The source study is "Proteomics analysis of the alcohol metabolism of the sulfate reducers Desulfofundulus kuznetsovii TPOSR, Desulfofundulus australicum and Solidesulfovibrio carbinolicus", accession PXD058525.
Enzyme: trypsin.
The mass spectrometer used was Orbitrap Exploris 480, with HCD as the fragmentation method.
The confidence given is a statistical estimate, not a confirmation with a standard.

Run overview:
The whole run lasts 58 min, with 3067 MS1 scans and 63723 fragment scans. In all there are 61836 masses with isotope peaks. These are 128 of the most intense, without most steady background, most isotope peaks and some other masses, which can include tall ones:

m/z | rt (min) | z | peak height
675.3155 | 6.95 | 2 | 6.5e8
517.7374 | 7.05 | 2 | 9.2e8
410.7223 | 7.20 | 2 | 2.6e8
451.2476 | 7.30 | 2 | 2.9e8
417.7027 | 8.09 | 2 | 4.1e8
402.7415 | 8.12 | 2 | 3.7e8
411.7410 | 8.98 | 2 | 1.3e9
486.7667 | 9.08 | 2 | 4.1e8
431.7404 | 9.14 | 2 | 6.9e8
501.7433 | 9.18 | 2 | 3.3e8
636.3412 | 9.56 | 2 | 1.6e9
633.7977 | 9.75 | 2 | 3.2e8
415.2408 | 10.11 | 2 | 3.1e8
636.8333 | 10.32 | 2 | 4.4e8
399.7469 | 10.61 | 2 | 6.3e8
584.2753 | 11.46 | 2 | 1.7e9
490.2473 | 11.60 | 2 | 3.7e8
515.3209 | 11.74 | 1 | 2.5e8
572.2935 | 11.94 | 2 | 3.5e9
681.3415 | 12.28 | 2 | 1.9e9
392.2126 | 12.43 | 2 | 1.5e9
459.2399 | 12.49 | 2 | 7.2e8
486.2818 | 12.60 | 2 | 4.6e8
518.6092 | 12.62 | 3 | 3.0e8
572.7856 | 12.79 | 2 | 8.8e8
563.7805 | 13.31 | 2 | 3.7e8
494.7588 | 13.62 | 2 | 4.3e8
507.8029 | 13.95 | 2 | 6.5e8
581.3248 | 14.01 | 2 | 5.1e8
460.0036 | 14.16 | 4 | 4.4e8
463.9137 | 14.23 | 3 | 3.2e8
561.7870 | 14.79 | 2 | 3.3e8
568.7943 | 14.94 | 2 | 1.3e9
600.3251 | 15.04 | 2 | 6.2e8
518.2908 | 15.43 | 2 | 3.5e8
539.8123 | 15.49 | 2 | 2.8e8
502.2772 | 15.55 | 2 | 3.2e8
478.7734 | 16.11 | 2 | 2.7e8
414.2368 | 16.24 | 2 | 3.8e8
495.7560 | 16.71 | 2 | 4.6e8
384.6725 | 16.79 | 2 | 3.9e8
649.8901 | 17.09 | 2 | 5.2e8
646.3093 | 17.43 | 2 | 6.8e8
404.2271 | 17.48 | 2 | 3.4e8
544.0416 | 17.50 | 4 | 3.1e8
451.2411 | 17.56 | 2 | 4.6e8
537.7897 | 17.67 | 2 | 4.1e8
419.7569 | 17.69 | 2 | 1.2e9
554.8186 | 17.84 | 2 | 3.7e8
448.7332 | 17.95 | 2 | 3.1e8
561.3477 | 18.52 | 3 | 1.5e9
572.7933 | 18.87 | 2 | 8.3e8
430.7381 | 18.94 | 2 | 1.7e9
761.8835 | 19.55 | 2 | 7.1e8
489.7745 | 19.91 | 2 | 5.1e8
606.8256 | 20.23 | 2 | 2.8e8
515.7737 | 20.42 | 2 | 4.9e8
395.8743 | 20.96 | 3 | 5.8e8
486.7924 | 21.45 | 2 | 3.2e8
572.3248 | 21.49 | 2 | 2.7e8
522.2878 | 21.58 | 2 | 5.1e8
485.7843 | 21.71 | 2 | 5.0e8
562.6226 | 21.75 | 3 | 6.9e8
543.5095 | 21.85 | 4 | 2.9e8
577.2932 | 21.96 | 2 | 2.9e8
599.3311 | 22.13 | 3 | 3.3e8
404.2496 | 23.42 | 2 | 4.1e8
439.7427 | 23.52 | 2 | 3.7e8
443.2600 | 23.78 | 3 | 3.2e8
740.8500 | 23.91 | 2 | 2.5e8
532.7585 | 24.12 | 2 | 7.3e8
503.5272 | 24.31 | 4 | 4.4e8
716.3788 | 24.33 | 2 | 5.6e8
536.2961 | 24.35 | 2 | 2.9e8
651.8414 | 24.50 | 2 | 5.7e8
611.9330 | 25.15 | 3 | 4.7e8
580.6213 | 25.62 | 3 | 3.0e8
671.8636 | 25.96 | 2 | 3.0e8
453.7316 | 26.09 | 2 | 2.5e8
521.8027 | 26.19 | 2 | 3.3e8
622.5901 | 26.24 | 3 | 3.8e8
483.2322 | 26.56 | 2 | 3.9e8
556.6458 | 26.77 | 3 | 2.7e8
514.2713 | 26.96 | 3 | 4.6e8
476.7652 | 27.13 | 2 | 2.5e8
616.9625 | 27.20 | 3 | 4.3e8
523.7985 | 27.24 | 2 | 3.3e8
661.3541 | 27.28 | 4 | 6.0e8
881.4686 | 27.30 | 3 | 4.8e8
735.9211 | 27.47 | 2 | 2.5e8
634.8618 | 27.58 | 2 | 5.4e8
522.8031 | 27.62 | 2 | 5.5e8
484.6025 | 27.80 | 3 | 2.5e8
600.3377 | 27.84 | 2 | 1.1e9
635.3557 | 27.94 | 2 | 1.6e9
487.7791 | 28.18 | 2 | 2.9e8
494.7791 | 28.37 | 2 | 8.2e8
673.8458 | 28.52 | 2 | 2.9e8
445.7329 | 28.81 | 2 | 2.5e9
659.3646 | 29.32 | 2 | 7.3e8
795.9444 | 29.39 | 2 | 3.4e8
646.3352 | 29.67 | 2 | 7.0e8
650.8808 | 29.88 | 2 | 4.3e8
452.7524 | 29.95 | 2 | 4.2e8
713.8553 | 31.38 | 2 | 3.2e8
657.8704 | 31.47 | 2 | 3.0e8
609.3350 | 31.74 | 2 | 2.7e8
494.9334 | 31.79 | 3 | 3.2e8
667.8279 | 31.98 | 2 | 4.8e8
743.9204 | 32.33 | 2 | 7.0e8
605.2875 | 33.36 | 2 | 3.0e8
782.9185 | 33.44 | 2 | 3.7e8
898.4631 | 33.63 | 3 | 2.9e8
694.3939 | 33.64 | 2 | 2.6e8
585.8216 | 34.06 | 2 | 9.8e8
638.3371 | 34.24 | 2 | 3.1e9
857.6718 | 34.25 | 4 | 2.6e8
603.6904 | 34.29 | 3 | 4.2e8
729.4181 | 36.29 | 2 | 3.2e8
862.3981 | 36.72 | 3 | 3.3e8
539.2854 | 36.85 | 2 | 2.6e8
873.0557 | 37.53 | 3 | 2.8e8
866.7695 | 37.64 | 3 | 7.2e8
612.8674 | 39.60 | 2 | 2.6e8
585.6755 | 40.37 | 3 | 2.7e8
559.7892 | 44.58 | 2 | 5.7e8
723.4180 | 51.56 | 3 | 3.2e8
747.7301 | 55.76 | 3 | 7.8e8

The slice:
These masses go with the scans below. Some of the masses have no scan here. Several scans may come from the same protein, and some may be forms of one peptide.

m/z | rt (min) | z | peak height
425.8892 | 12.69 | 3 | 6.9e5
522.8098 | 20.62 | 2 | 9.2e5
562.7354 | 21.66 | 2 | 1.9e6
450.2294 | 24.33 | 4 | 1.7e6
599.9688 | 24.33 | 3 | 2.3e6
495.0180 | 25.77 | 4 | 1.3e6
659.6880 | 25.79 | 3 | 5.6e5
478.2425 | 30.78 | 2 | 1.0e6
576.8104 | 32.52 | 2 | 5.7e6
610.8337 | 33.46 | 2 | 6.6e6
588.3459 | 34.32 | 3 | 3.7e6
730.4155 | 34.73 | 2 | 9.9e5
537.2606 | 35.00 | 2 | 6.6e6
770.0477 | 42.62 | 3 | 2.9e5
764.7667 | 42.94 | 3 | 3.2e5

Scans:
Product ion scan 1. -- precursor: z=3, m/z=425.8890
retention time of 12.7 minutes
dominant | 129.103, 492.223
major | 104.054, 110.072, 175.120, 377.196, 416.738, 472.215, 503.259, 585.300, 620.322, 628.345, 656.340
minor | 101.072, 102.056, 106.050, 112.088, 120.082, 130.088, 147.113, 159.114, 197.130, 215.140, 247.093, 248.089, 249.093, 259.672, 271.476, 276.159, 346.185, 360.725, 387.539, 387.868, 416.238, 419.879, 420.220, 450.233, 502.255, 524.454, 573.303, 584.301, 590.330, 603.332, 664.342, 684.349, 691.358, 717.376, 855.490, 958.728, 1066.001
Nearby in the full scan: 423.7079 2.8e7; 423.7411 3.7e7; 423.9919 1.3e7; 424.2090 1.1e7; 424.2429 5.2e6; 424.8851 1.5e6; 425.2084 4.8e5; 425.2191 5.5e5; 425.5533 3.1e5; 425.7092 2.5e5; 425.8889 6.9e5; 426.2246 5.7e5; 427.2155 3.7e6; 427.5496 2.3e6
Candidate peptides:
- DRAEIAKDMAR	99%
Annotation: 175.120 y1 +R | 377.196 y3 +MA | 492.223 y4 +D | 620.322 y5 +K | 691.358 y6 +A | 346.185 y6++ | 472.215 b4 | 585.300 b5 +I | 656.340 b6 +A | 450.233 b8++ +KD | 628.345 a6 | 419.879 precursor-H2O+++ | 420.220 precursor-NH3+++ | 102.056 immonium E | 104.054 immonium M | 112.088 immonium R-NH3

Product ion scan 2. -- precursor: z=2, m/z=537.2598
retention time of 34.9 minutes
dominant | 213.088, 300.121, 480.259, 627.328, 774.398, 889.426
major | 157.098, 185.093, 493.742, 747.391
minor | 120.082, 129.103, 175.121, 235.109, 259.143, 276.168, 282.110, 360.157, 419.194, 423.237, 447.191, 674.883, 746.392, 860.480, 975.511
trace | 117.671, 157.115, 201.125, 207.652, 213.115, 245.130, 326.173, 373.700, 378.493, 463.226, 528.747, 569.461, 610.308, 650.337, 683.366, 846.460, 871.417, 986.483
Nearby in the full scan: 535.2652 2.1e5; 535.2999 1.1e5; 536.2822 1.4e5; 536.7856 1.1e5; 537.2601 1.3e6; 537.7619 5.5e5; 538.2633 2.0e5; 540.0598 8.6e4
Candidate peptides:
- SPDFFGFTR	99%
Annotation: 175.121 y1 +R | 276.168 y2 +T | 423.237 y3 +F | 480.259 y4 +G | 627.328 y5 +F | 774.398 y6 +F | 889.426 y7 +D | 986.483 y8 +P | 493.742 y8++ | 185.093 b2 +SP | 300.121 b3 +D | 447.191 b4 +F | 259.143 y2-NH3 | 610.308 y5-NH3 | 871.417 y7-H2O | 282.110 b3-H2O | 157.098 a2 | 419.194 a4 | 528.747 precursor-NH3++ | 213.088 internal PD | 360.157 internal PDF | 120.082 immonium F

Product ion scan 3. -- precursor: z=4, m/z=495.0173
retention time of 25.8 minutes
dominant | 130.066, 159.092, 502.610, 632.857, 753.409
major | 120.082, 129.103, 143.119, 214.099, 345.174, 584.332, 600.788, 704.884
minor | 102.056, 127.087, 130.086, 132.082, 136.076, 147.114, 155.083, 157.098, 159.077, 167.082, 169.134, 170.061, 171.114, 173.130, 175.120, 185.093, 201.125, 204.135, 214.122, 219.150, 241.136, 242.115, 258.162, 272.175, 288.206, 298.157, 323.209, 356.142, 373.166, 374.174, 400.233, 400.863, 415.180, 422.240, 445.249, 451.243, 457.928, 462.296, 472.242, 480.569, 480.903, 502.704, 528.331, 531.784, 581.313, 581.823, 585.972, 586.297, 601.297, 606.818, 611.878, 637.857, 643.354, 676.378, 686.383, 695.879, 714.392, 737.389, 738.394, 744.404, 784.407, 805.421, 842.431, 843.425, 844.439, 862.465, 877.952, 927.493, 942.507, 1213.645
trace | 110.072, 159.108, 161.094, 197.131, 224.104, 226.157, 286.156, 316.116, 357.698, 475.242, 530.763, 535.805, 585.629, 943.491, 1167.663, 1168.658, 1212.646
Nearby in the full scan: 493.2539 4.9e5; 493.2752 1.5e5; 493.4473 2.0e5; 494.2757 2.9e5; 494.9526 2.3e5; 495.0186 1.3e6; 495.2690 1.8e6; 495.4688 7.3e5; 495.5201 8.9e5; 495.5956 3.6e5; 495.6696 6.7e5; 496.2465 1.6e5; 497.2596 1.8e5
Candidate peptides:
- WWVPGSPPKVEADKQPR	99%
Annotation: 175.120 y1 +R | 272.175 y2 +P | 400.233 y3 +Q | 528.331 y4 +K | 643.354 y5 +D | 714.392 y6 +A | 357.698 y6++ | 843.425 y7 +E | 942.507 y8 +V | 535.805 y9++ +K | 1167.663 y10 +P | 584.332 y10++ | 632.857 y11++ +P | 422.240 y11+++ | 676.378 y12++ +S | 451.243 y12+++ | 704.884 y13++ +G | 753.409 y14++ +P | 502.610 y14+++ | 373.166 b2 +WW | 472.242 b3 +V | 695.879 y13-H2O++ | 744.404 y14-H2O++ | 844.439 b15-H2O++ | 345.174 a2 | 127.087 internal PG-CO | 155.083 internal PG | 157.098 internal SP-CO | 167.082 internal SP-H2O | 169.134 internal VP-CO | 185.093 internal SP | 197.131 internal VP | 224.104 internal PGS-H2O | 226.157 internal PK | 242.115 internal PGS | 258.162 internal WV-CO | 286.156 internal WV | 316.116 internal EAD | 323.209 internal PPK | 102.056 immonium E | 159.092 immonium W | 1168.658 y10 isotope

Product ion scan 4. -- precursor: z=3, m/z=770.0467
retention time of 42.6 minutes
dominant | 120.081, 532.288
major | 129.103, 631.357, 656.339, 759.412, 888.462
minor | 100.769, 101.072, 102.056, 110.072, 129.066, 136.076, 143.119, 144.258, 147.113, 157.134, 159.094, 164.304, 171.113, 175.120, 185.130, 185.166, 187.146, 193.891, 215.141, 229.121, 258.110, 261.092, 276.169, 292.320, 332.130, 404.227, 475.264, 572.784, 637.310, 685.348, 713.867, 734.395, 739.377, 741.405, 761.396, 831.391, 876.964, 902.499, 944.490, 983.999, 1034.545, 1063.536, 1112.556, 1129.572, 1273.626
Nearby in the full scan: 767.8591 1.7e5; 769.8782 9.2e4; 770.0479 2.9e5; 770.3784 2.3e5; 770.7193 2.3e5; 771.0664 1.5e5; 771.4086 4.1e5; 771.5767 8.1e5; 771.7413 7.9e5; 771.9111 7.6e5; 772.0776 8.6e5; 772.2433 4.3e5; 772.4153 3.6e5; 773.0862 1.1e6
Candidate peptides:
- MEALEKELAEEFEQVGAQTR	99%
Annotation: 175.120 y1 +R | 276.169 y2 +T | 404.227 y3 +Q | 475.264 y4 +A | 532.288 y5 +G | 631.357 y6 +V | 759.412 y7 +Q | 888.462 y8 +E | 739.377 y13++ | 261.092 b2 +ME | 332.130 b3 +A | 831.391 b7 | 944.490 b8 +L | 572.784 b10++ +AE | 1273.626 b11 +E | 637.310 b11++ | 741.405 y7-H2O | 129.066 internal GA | 157.134 internal AL-CO | 185.130 internal AL | 258.110 internal EQ | 101.072 immonium Q | 102.056 immonium E | 120.081 immonium F

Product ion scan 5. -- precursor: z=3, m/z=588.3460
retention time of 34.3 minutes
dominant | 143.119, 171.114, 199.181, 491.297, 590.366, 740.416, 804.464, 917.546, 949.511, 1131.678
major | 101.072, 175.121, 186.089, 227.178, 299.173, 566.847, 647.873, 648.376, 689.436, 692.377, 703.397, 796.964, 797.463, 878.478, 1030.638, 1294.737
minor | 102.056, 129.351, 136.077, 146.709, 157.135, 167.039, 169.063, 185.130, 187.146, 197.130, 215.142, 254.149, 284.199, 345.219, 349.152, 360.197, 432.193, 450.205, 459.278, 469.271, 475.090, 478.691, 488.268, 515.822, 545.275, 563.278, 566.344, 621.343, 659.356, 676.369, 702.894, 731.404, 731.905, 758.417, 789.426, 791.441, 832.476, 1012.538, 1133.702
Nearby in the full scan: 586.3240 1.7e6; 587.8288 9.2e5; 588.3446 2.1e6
Candidate peptides:
- VALGQYTLLDVVSTKR	99%
Annotation: 175.121 y1 +R | 491.297 y4 +STK | 590.366 y5 +V | 689.436 y6 +V | 345.219 y6++ | 804.464 y7 +D | 917.546 y8 +L | 459.278 y8++ | 1030.638 y9 +L | 515.822 y9++ | 1131.678 y10 +T | 566.344 y10++ | 1294.737 y11 +Y | 647.873 y11++ | 740.416 y13++ +GQ | 796.964 y14++ +L | 832.476 y15++ +A | 171.114 b2 +VA | 284.199 b3 +L | 702.894 y12-H2O++ | 703.397 y12-NH3++ | 731.404 y13-H2O++ | 731.905 y13-NH3++ | 143.119 a2 | 157.135 internal AL-CO | 185.130 internal AL | 186.089 internal GQ | 187.146 internal TL-CO | 197.130 internal TL-H2O | 199.181 internal LL-CO | 215.142 internal TL | 227.178 internal LL | 299.173 internal LGQ | 349.152 internal GQY | 101.072 immonium Q | 136.077 immonium Y | 566.847 y10++ isotope | 648.376 y11++ isotope | 797.463 y14++ isotope

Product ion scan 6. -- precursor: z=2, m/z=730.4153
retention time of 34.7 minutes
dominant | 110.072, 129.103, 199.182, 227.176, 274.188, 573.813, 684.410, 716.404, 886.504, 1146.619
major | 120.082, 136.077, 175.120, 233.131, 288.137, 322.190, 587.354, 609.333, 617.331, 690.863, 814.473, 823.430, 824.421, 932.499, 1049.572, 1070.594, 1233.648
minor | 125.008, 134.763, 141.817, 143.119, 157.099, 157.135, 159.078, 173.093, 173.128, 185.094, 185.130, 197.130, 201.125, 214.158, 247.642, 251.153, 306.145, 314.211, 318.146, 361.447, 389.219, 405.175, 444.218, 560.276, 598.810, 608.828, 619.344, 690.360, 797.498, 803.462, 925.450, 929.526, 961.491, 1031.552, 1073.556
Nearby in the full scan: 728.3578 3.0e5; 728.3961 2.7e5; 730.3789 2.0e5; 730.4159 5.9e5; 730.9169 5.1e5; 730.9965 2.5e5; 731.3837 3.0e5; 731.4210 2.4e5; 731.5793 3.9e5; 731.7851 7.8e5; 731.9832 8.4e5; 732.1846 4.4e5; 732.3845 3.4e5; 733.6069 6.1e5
Candidate peptides:
- LLSPYGIEVVDVR	99%
Annotation: 175.120 y1 +R | 274.188 y2 +V | 389.219 y3 +D | 587.354 y5 +VV | 716.404 y6 +E | 886.504 y8 +GI | 1049.572 y9 +Y | 1146.619 y10 +P | 573.813 y10++ | 1233.648 y11 +S | 617.331 y11++ | 227.176 b2 +LL | 314.211 b3 +S | 1031.552 y9-H2O | 199.182 a2 | 157.099 internal SP-CO | 173.128 internal LS-CO | 185.094 internal SP | 201.125 internal LS | 318.146 internal PYG | 560.276 internal PYGIE | 136.077 immonium Y

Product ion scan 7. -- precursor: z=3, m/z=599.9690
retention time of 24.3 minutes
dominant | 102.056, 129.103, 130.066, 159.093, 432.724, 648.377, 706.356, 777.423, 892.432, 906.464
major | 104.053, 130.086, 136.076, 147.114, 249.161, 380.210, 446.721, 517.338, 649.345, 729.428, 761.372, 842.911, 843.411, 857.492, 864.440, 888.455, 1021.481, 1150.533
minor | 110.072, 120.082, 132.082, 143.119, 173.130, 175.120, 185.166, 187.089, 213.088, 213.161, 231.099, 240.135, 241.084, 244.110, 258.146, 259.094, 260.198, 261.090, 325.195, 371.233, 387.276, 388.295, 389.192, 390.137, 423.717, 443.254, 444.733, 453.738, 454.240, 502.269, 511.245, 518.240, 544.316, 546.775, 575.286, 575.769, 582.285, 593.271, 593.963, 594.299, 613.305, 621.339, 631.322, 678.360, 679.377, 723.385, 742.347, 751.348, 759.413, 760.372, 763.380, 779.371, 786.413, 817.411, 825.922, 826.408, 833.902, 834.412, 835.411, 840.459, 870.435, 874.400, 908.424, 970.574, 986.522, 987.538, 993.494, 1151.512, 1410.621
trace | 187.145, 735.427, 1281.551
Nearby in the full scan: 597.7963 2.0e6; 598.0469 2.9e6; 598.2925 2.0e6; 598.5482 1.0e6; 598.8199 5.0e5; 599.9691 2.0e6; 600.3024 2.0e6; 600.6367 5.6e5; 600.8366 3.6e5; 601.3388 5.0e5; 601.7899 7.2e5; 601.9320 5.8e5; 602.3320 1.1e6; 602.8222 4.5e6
Candidate peptides:
- LYRSEGWEEMEKIK	99%
Annotation: 147.114 y1 +K | 260.198 y2 +I | 388.295 y3 +K | 517.338 y4 +E | 648.377 y5 +M | 777.423 y6 +E | 906.464 y7 +E | 453.738 y7++ | 546.775 y8++ +W | 575.286 y9++ +G | 761.372 y12++ +RSE | 842.911 y13++ +Y | 649.345 b5 | 706.356 b6 +G | 892.432 b7 +W | 446.721 b7++ | 1021.481 b8 +E | 511.245 b8++ | 1150.533 b9 +E | 575.769 b9++ | 1281.551 b10 +M | 1410.621 b11 +E | 826.408 b13++ +KI | 129.103 y1-H2O | 130.086 y1-NH3 | 759.413 y6-H2O | 380.210 y6-H2O++ | 888.455 y7-H2O | 444.733 y7-H2O++ | 833.902 y13-H2O++ | 631.322 b5-H2O | 249.161 a2 | 621.339 a5 | 678.360 a6 | 864.440 a7 | 593.963 precursor-H2O+++ | 594.299 precursor-NH3+++ | 231.099 internal EE-CO | 240.135 internal EK-H2O | 241.084 internal EE-H2O | 244.110 internal GW | 258.146 internal EK | 259.094 internal EE | 261.090 internal EM | 371.233 internal EKI | 390.137 internal EEM | 502.269 internal MEKI | 102.056 immonium E | 104.053 immonium M | 136.076 immonium Y | 159.093 immonium W | 843.411 y13++ isotope

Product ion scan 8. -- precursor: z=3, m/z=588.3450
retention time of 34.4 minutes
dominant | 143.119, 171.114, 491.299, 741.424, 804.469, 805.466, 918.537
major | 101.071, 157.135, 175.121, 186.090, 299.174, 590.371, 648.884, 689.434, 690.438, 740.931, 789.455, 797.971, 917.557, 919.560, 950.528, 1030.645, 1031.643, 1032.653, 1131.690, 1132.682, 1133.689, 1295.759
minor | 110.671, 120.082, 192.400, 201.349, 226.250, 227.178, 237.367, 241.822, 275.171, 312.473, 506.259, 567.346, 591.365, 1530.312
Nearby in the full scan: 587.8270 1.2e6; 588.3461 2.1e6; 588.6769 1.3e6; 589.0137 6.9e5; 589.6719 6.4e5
Same precursor as scan 5 and at about the same time. Recurring here: that scan's y1, y4, y5, y6, y7, y8, y9 and y10.
Candidate peptides:
- VALGQYTLLDVVSTKR	99%
Annotation: 175.121 y1 +R | 491.299 y4 +STK | 590.371 y5 +V | 689.434 y6 +V | 804.469 y7 +D | 917.557 y8 +L | 1030.645 y9 +L | 1131.690 y10 +T | 171.114 b2 +VA | 143.119 a2 | 299.174 internal LGQ | 101.071 immonium Q | 1031.643 y9 isotope | 1032.653 y9 2nd isotope

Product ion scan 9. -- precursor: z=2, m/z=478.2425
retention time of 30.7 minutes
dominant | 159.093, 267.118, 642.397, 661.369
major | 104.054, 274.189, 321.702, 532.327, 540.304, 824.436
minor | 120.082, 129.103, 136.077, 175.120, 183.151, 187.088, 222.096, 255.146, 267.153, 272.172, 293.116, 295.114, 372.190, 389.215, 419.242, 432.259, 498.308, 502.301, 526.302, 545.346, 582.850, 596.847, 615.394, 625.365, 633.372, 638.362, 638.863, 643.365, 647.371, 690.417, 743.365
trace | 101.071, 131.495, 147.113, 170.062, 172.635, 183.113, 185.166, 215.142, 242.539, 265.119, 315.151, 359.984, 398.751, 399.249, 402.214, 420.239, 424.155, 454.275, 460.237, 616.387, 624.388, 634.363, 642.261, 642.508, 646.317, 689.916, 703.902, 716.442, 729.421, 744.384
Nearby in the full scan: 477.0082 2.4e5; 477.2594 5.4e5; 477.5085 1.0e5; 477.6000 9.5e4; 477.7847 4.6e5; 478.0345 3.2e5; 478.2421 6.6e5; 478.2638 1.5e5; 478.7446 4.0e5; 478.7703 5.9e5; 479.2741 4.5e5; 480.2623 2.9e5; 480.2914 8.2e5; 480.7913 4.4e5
Candidate peptides:
- MYELFPR	99%
Annotation: 175.120 y1 +R | 272.172 y2 +P | 419.242 y3 +F | 532.327 y4 +L | 661.369 y5 +E | 824.436 y6 +Y | 295.114 b2 +MY | 424.155 b3 +E | 255.146 y2-NH3 | 402.214 y3-NH3 | 643.365 y5-H2O | 267.118 a2 | 104.054 immonium M | 120.082 immonium F | 136.077 immonium Y

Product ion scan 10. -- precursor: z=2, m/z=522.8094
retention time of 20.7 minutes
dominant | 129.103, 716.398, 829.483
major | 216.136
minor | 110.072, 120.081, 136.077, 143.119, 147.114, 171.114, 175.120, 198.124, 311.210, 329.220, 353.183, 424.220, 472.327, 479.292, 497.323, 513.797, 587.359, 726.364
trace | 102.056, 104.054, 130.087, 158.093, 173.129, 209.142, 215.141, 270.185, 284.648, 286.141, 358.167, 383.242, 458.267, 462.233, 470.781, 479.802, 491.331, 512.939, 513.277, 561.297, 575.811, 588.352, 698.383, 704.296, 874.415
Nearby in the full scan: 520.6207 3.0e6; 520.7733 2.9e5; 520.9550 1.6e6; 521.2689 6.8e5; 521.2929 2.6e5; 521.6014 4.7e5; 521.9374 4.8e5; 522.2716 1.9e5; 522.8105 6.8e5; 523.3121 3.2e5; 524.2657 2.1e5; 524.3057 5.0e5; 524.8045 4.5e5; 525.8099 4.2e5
Candidate peptides:
- SKIEDIIAR	99%
Annotation: 175.120 y1 +R | 472.327 y4 +IIA | 587.359 y5 +D | 716.398 y6 +E | 829.483 y7 +I | 479.292 y8++ +K | 216.136 b2 +SK | 329.220 b3 +I | 458.267 b4 +E | 158.093 y1-NH3 | 698.383 y6-H2O | 470.781 y8-NH3++ | 198.124 b2-H2O | 311.210 b3-H2O | 102.056 immonium E

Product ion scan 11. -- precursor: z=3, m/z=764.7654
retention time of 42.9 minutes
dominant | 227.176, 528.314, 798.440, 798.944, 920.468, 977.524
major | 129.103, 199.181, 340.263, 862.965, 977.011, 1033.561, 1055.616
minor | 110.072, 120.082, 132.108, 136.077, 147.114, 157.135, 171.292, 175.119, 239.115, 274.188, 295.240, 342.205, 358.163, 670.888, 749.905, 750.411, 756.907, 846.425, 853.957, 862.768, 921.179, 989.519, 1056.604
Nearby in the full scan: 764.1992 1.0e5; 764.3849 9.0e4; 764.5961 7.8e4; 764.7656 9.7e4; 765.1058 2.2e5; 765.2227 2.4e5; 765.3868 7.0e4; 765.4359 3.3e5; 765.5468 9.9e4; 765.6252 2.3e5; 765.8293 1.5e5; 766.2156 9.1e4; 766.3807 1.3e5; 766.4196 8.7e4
Candidate peptides:
- LLLLDEPASGLDPASAVWLRR	90%
Annotation: 175.119 y1 +R | 1055.616 y9 | 528.314 y9++ | 670.888 y12++ +GLD | 749.905 y14++ +AS | 798.440 y15++ +P | 862.965 y16++ +E | 920.468 y17++ +D | 977.011 y18++ +L | 1033.561 y19++ +L | 227.176 b2 +LL | 340.263 b3 +L | 853.957 y16-H2O++ | 199.181 a2 | 342.205 internal LLD | 358.163 internal LDE | 750.411 y14++ isotope | 798.944 y15++ isotope

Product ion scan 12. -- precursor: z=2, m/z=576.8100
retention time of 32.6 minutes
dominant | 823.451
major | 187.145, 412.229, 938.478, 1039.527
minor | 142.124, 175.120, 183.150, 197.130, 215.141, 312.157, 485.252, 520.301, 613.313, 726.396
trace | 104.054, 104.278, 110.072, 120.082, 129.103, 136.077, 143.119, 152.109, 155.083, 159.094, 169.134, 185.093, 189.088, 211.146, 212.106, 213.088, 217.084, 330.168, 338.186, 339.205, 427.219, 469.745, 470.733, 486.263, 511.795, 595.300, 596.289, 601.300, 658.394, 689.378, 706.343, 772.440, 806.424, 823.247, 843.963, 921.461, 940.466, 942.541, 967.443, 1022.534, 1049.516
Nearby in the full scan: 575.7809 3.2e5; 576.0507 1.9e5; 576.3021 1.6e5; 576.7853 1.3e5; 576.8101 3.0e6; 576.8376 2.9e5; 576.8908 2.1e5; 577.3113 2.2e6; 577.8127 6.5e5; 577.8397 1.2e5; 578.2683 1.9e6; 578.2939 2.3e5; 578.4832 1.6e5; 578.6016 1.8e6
Candidate peptides:
- ITDPLQFYR	99%
Annotation: 175.120 y1 +R | 338.186 y2 +Y | 485.252 y3 +F | 613.313 y4 +Q | 726.396 y5 +L | 823.451 y6 +P | 412.229 y6++ | 938.478 y7 +D | 469.745 y7++ | 1039.527 y8 +T | 215.141 b2 +IT | 330.168 b3 +D | 427.219 b4 +P | 595.300 y4-H2O | 596.289 y4-NH3 | 806.424 y6-NH3 | 197.130 b2-H2O | 312.157 b3-H2O | 187.145 a2 | 183.150 internal PL-CO | 185.093 internal DP-CO | 189.088 internal TD-CO | 211.146 internal PL | 213.088 internal DP | 217.084 internal TD | 339.205 internal PLQ | 120.082 immonium F | 136.077 immonium Y

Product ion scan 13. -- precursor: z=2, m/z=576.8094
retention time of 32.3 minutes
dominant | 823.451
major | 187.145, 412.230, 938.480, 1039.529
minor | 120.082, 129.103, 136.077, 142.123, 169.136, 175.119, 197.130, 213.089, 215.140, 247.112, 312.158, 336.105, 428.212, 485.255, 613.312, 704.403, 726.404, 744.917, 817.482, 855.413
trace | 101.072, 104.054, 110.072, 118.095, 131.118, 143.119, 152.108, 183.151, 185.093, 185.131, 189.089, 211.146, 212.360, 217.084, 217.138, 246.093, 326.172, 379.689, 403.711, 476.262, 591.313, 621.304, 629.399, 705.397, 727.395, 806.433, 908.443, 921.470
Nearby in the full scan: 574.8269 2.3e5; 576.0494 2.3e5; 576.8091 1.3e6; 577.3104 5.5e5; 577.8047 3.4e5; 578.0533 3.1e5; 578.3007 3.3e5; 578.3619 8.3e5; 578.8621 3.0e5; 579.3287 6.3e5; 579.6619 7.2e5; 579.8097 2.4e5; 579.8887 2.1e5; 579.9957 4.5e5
Same precursor as scan 12 and at about the same time. Shared peaks include scan 12's y1, y3, y4, y5, y6, y6++, y7 and y8.
Candidate peptides:
- ITDPLQFYR	99%
Annotation: 175.119 y1 +R | 485.255 y3 +FY | 613.312 y4 +Q | 726.404 y5 +L | 823.451 y6 +P | 412.230 y6++ | 938.480 y7 +D | 1039.529 y8 +T | 215.140 b2 +IT | 806.433 y6-NH3 | 197.130 b2-H2O | 312.158 b3-H2O | 187.145 a2 | 183.151 internal PL-CO | 185.093 internal DP-CO | 189.089 internal TD-CO | 211.146 internal PL | 213.089 internal DP | 217.084 internal TD | 326.172 internal DPL | 101.072 immonium Q | 120.082 immonium F | 136.077 immonium Y

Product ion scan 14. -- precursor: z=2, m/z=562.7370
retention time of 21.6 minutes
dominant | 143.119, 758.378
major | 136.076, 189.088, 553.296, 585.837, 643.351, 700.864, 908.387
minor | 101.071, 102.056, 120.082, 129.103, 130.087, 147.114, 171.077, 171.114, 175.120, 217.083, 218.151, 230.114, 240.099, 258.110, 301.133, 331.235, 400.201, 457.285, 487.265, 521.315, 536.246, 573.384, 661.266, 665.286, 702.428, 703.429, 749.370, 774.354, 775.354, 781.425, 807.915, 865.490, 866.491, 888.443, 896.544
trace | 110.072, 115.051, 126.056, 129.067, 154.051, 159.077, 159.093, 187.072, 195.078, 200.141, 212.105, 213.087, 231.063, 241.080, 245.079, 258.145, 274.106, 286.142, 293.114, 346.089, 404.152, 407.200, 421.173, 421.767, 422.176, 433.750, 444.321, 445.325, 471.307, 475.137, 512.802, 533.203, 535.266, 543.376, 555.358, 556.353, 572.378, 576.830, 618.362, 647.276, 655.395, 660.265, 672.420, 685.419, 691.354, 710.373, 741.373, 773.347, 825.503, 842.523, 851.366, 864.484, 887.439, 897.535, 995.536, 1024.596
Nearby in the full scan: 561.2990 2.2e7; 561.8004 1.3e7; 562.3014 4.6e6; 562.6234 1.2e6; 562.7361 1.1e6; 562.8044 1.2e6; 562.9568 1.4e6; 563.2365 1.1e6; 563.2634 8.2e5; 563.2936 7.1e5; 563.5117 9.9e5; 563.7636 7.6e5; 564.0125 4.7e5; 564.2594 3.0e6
Candidate peptides:
- SEGWEEMEK	90%
Annotation: 147.114 y1 +K | 407.200 y3 +ME | 536.246 y4 +E | 665.286 y5 +E | 851.366 y6 +W | 908.387 y7 +G | 217.083 b2 +SE | 274.106 b3 +G | 129.103 y1-H2O | 130.087 y1-NH3 | 258.145 y2-H2O | 647.276 y5-H2O | 189.088 a2 | 102.056 immonium E | 159.093 immonium W
Probable co-eluting peptide: QEYEQLIAK (2+, m/z 561.30): 218.151 y2 | 258.110 b2 | 331.235 y3 | 421.173 b3 | 444.321 y4 | 572.378 y5 | 864.484 y7

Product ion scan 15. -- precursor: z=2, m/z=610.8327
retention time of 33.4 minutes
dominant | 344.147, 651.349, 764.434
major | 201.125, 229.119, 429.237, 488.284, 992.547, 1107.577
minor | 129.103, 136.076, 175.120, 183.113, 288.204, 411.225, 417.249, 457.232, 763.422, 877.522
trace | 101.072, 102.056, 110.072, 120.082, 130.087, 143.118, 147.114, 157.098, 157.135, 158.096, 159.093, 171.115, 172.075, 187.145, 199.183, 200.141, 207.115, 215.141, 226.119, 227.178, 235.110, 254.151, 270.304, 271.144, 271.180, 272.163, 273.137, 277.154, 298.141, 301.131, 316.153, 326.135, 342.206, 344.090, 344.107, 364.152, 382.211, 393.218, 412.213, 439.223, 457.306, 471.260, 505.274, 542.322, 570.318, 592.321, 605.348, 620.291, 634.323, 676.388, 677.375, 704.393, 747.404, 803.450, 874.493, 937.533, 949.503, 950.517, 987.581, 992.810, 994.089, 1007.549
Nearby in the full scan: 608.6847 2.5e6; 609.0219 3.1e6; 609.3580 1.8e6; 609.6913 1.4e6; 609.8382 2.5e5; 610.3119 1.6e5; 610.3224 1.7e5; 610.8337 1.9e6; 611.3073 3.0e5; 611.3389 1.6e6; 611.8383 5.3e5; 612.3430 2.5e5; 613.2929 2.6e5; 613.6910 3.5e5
Candidate peptides:
- LDDIIYAELR	99%
Annotation: 175.120 y1 +R | 288.204 y2 +L | 417.249 y3 +E | 488.284 y4 +A | 651.349 y5 +Y | 764.434 y6 +I | 877.522 y7 +I | 992.547 y8 +D | 1107.577 y9 +D | 229.119 b2 +LD | 344.147 b3 +D | 457.232 b4 +I | 570.318 b5 +I | 158.096 y1-NH3 | 271.180 y2-NH3 | 471.260 y4-NH3 | 634.323 y5-NH3 | 747.404 y6-NH3 | 326.135 b3-H2O | 439.223 b4-H2O | 201.125 a2 | 316.153 a3 | 429.237 a4 | 542.322 a5 | 199.183 internal II-CO | 207.115 internal YA-CO | 227.178 internal II | 235.110 internal YA | 277.154 internal IY | 342.206 internal DII | 364.152 internal YAE | 102.056 immonium E | 136.076 immonium Y
Probable co-eluting peptide: GVNWSAMSVIR (2+, m/z 610.32): 157.098 b2 | 605.348 y5 | 676.388 y6 | 763.422 y7 | 949.503 y8

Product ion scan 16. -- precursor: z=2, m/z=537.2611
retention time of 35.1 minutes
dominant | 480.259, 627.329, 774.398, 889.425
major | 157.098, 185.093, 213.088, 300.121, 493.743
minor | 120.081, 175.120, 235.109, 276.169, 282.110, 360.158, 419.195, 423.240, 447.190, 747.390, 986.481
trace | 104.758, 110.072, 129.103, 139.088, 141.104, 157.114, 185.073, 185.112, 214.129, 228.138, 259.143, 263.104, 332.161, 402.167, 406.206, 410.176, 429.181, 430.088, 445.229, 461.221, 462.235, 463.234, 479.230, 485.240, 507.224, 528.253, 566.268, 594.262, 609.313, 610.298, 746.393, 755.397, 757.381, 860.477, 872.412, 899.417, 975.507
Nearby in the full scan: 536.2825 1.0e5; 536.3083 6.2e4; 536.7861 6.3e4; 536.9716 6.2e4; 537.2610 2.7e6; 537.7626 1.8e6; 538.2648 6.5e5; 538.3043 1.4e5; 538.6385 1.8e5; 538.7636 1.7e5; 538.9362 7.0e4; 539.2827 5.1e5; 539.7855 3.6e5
Same precursor as scan 2 and at about the same time. Shared peaks include that scan's y2, y3, y4, y5, y6, y7, y8 and y8++.
Candidate peptides:
- SPDFFGFTR	99%
Annotation: 175.120 y1 +R | 276.169 y2 +T | 423.240 y3 +F | 480.259 y4 +G | 627.329 y5 +F | 774.398 y6 +F | 889.425 y7 +D | 986.481 y8 +P | 493.743 y8++ | 185.093 b2 +SP | 300.121 b3 +D | 447.190 b4 +F | 594.262 b5 +F | 259.143 y2-NH3 | 406.206 y3-NH3 | 463.234 y4-NH3 | 609.313 y5-H2O | 610.298 y5-NH3 | 282.110 b3-H2O | 429.181 b4-H2O | 157.098 a2 | 419.195 a4 | 566.268 a5 | 528.253 precursor-H2O++ | 213.088 internal PD | 235.109 internal DF-CO | 263.104 internal DF | 360.158 internal PDF | 410.176 internal DFF | 507.224 internal PDFF | 120.081 immonium F

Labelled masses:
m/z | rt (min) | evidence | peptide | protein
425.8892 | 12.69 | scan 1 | DRAEIAKDMAR | ABC transporter ATP-binding protein (A0A4P6HNV9)
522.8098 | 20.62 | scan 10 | SKIEDIIAR | Uncharacterized protein (A0A4P6HR02)
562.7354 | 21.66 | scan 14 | SEGWEEMEK | hflC
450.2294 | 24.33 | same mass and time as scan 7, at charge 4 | LYRSEGWEEMEKIK | hflC
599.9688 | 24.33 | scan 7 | LYRSEGWEEMEKIK | hflC
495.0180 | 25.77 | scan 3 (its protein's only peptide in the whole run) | WWVPGSPPKVEADKQPR | Tellurium resistance protein TerC (A0A4P6HN33) (rests on one peptide)
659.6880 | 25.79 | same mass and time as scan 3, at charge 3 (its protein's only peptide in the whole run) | WWVPGSPPKVEADKQPR | Tellurium resistance protein TerC (A0A4P6HN33) (rests on one peptide)
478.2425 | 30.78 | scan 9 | MYELFPR | ABC transporter ATP-binding protein (A0A4P6HNV9)
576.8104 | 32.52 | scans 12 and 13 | ITDPLQFYR | hflC
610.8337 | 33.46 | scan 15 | LDDIIYAELR | hflC
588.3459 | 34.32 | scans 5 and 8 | VALGQYTLLDVVSTKR | hflC
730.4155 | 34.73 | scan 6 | LLSPYGIEVVDVR | hflC
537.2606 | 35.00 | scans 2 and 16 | SPDFFGFTR | hflC
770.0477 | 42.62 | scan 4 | MEALEKELAEEFEQVGAQTR | Uncharacterized protein (A0A4P6HR02)
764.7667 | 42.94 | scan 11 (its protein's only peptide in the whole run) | LLLLDEPASGLDPASAVWLRR | ABC transporter ATP-binding protein (A0A4P6HR04) (rests on one peptide)

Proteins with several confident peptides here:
- Scans 1 and 9: 2 peptides of ABC transporter ATP-binding protein (C3Y92_17515, A0A4P6HNV9, Solidesulfovibrio carbinolicus). These scans cover residues 108-125 of its 235 residues.
- Scans 2, 5, 6, 7, 8, 12, 13, 14, 15 and 16: 7 peptides of Protein HflC (hflC, A0A4P6I2F2, Solidesulfovibrio carbinolicus). These scans cover residues 94-102, 114-139, 153-165, 193-206 and 246-254 of its 282 residues.
- Scans 4 and 10: 2 peptides of Uncharacterized protein (C3Y92_19170, A0A4P6HR02, Solidesulfovibrio carbinolicus). These scans cover residues 2-30 of its 198 residues.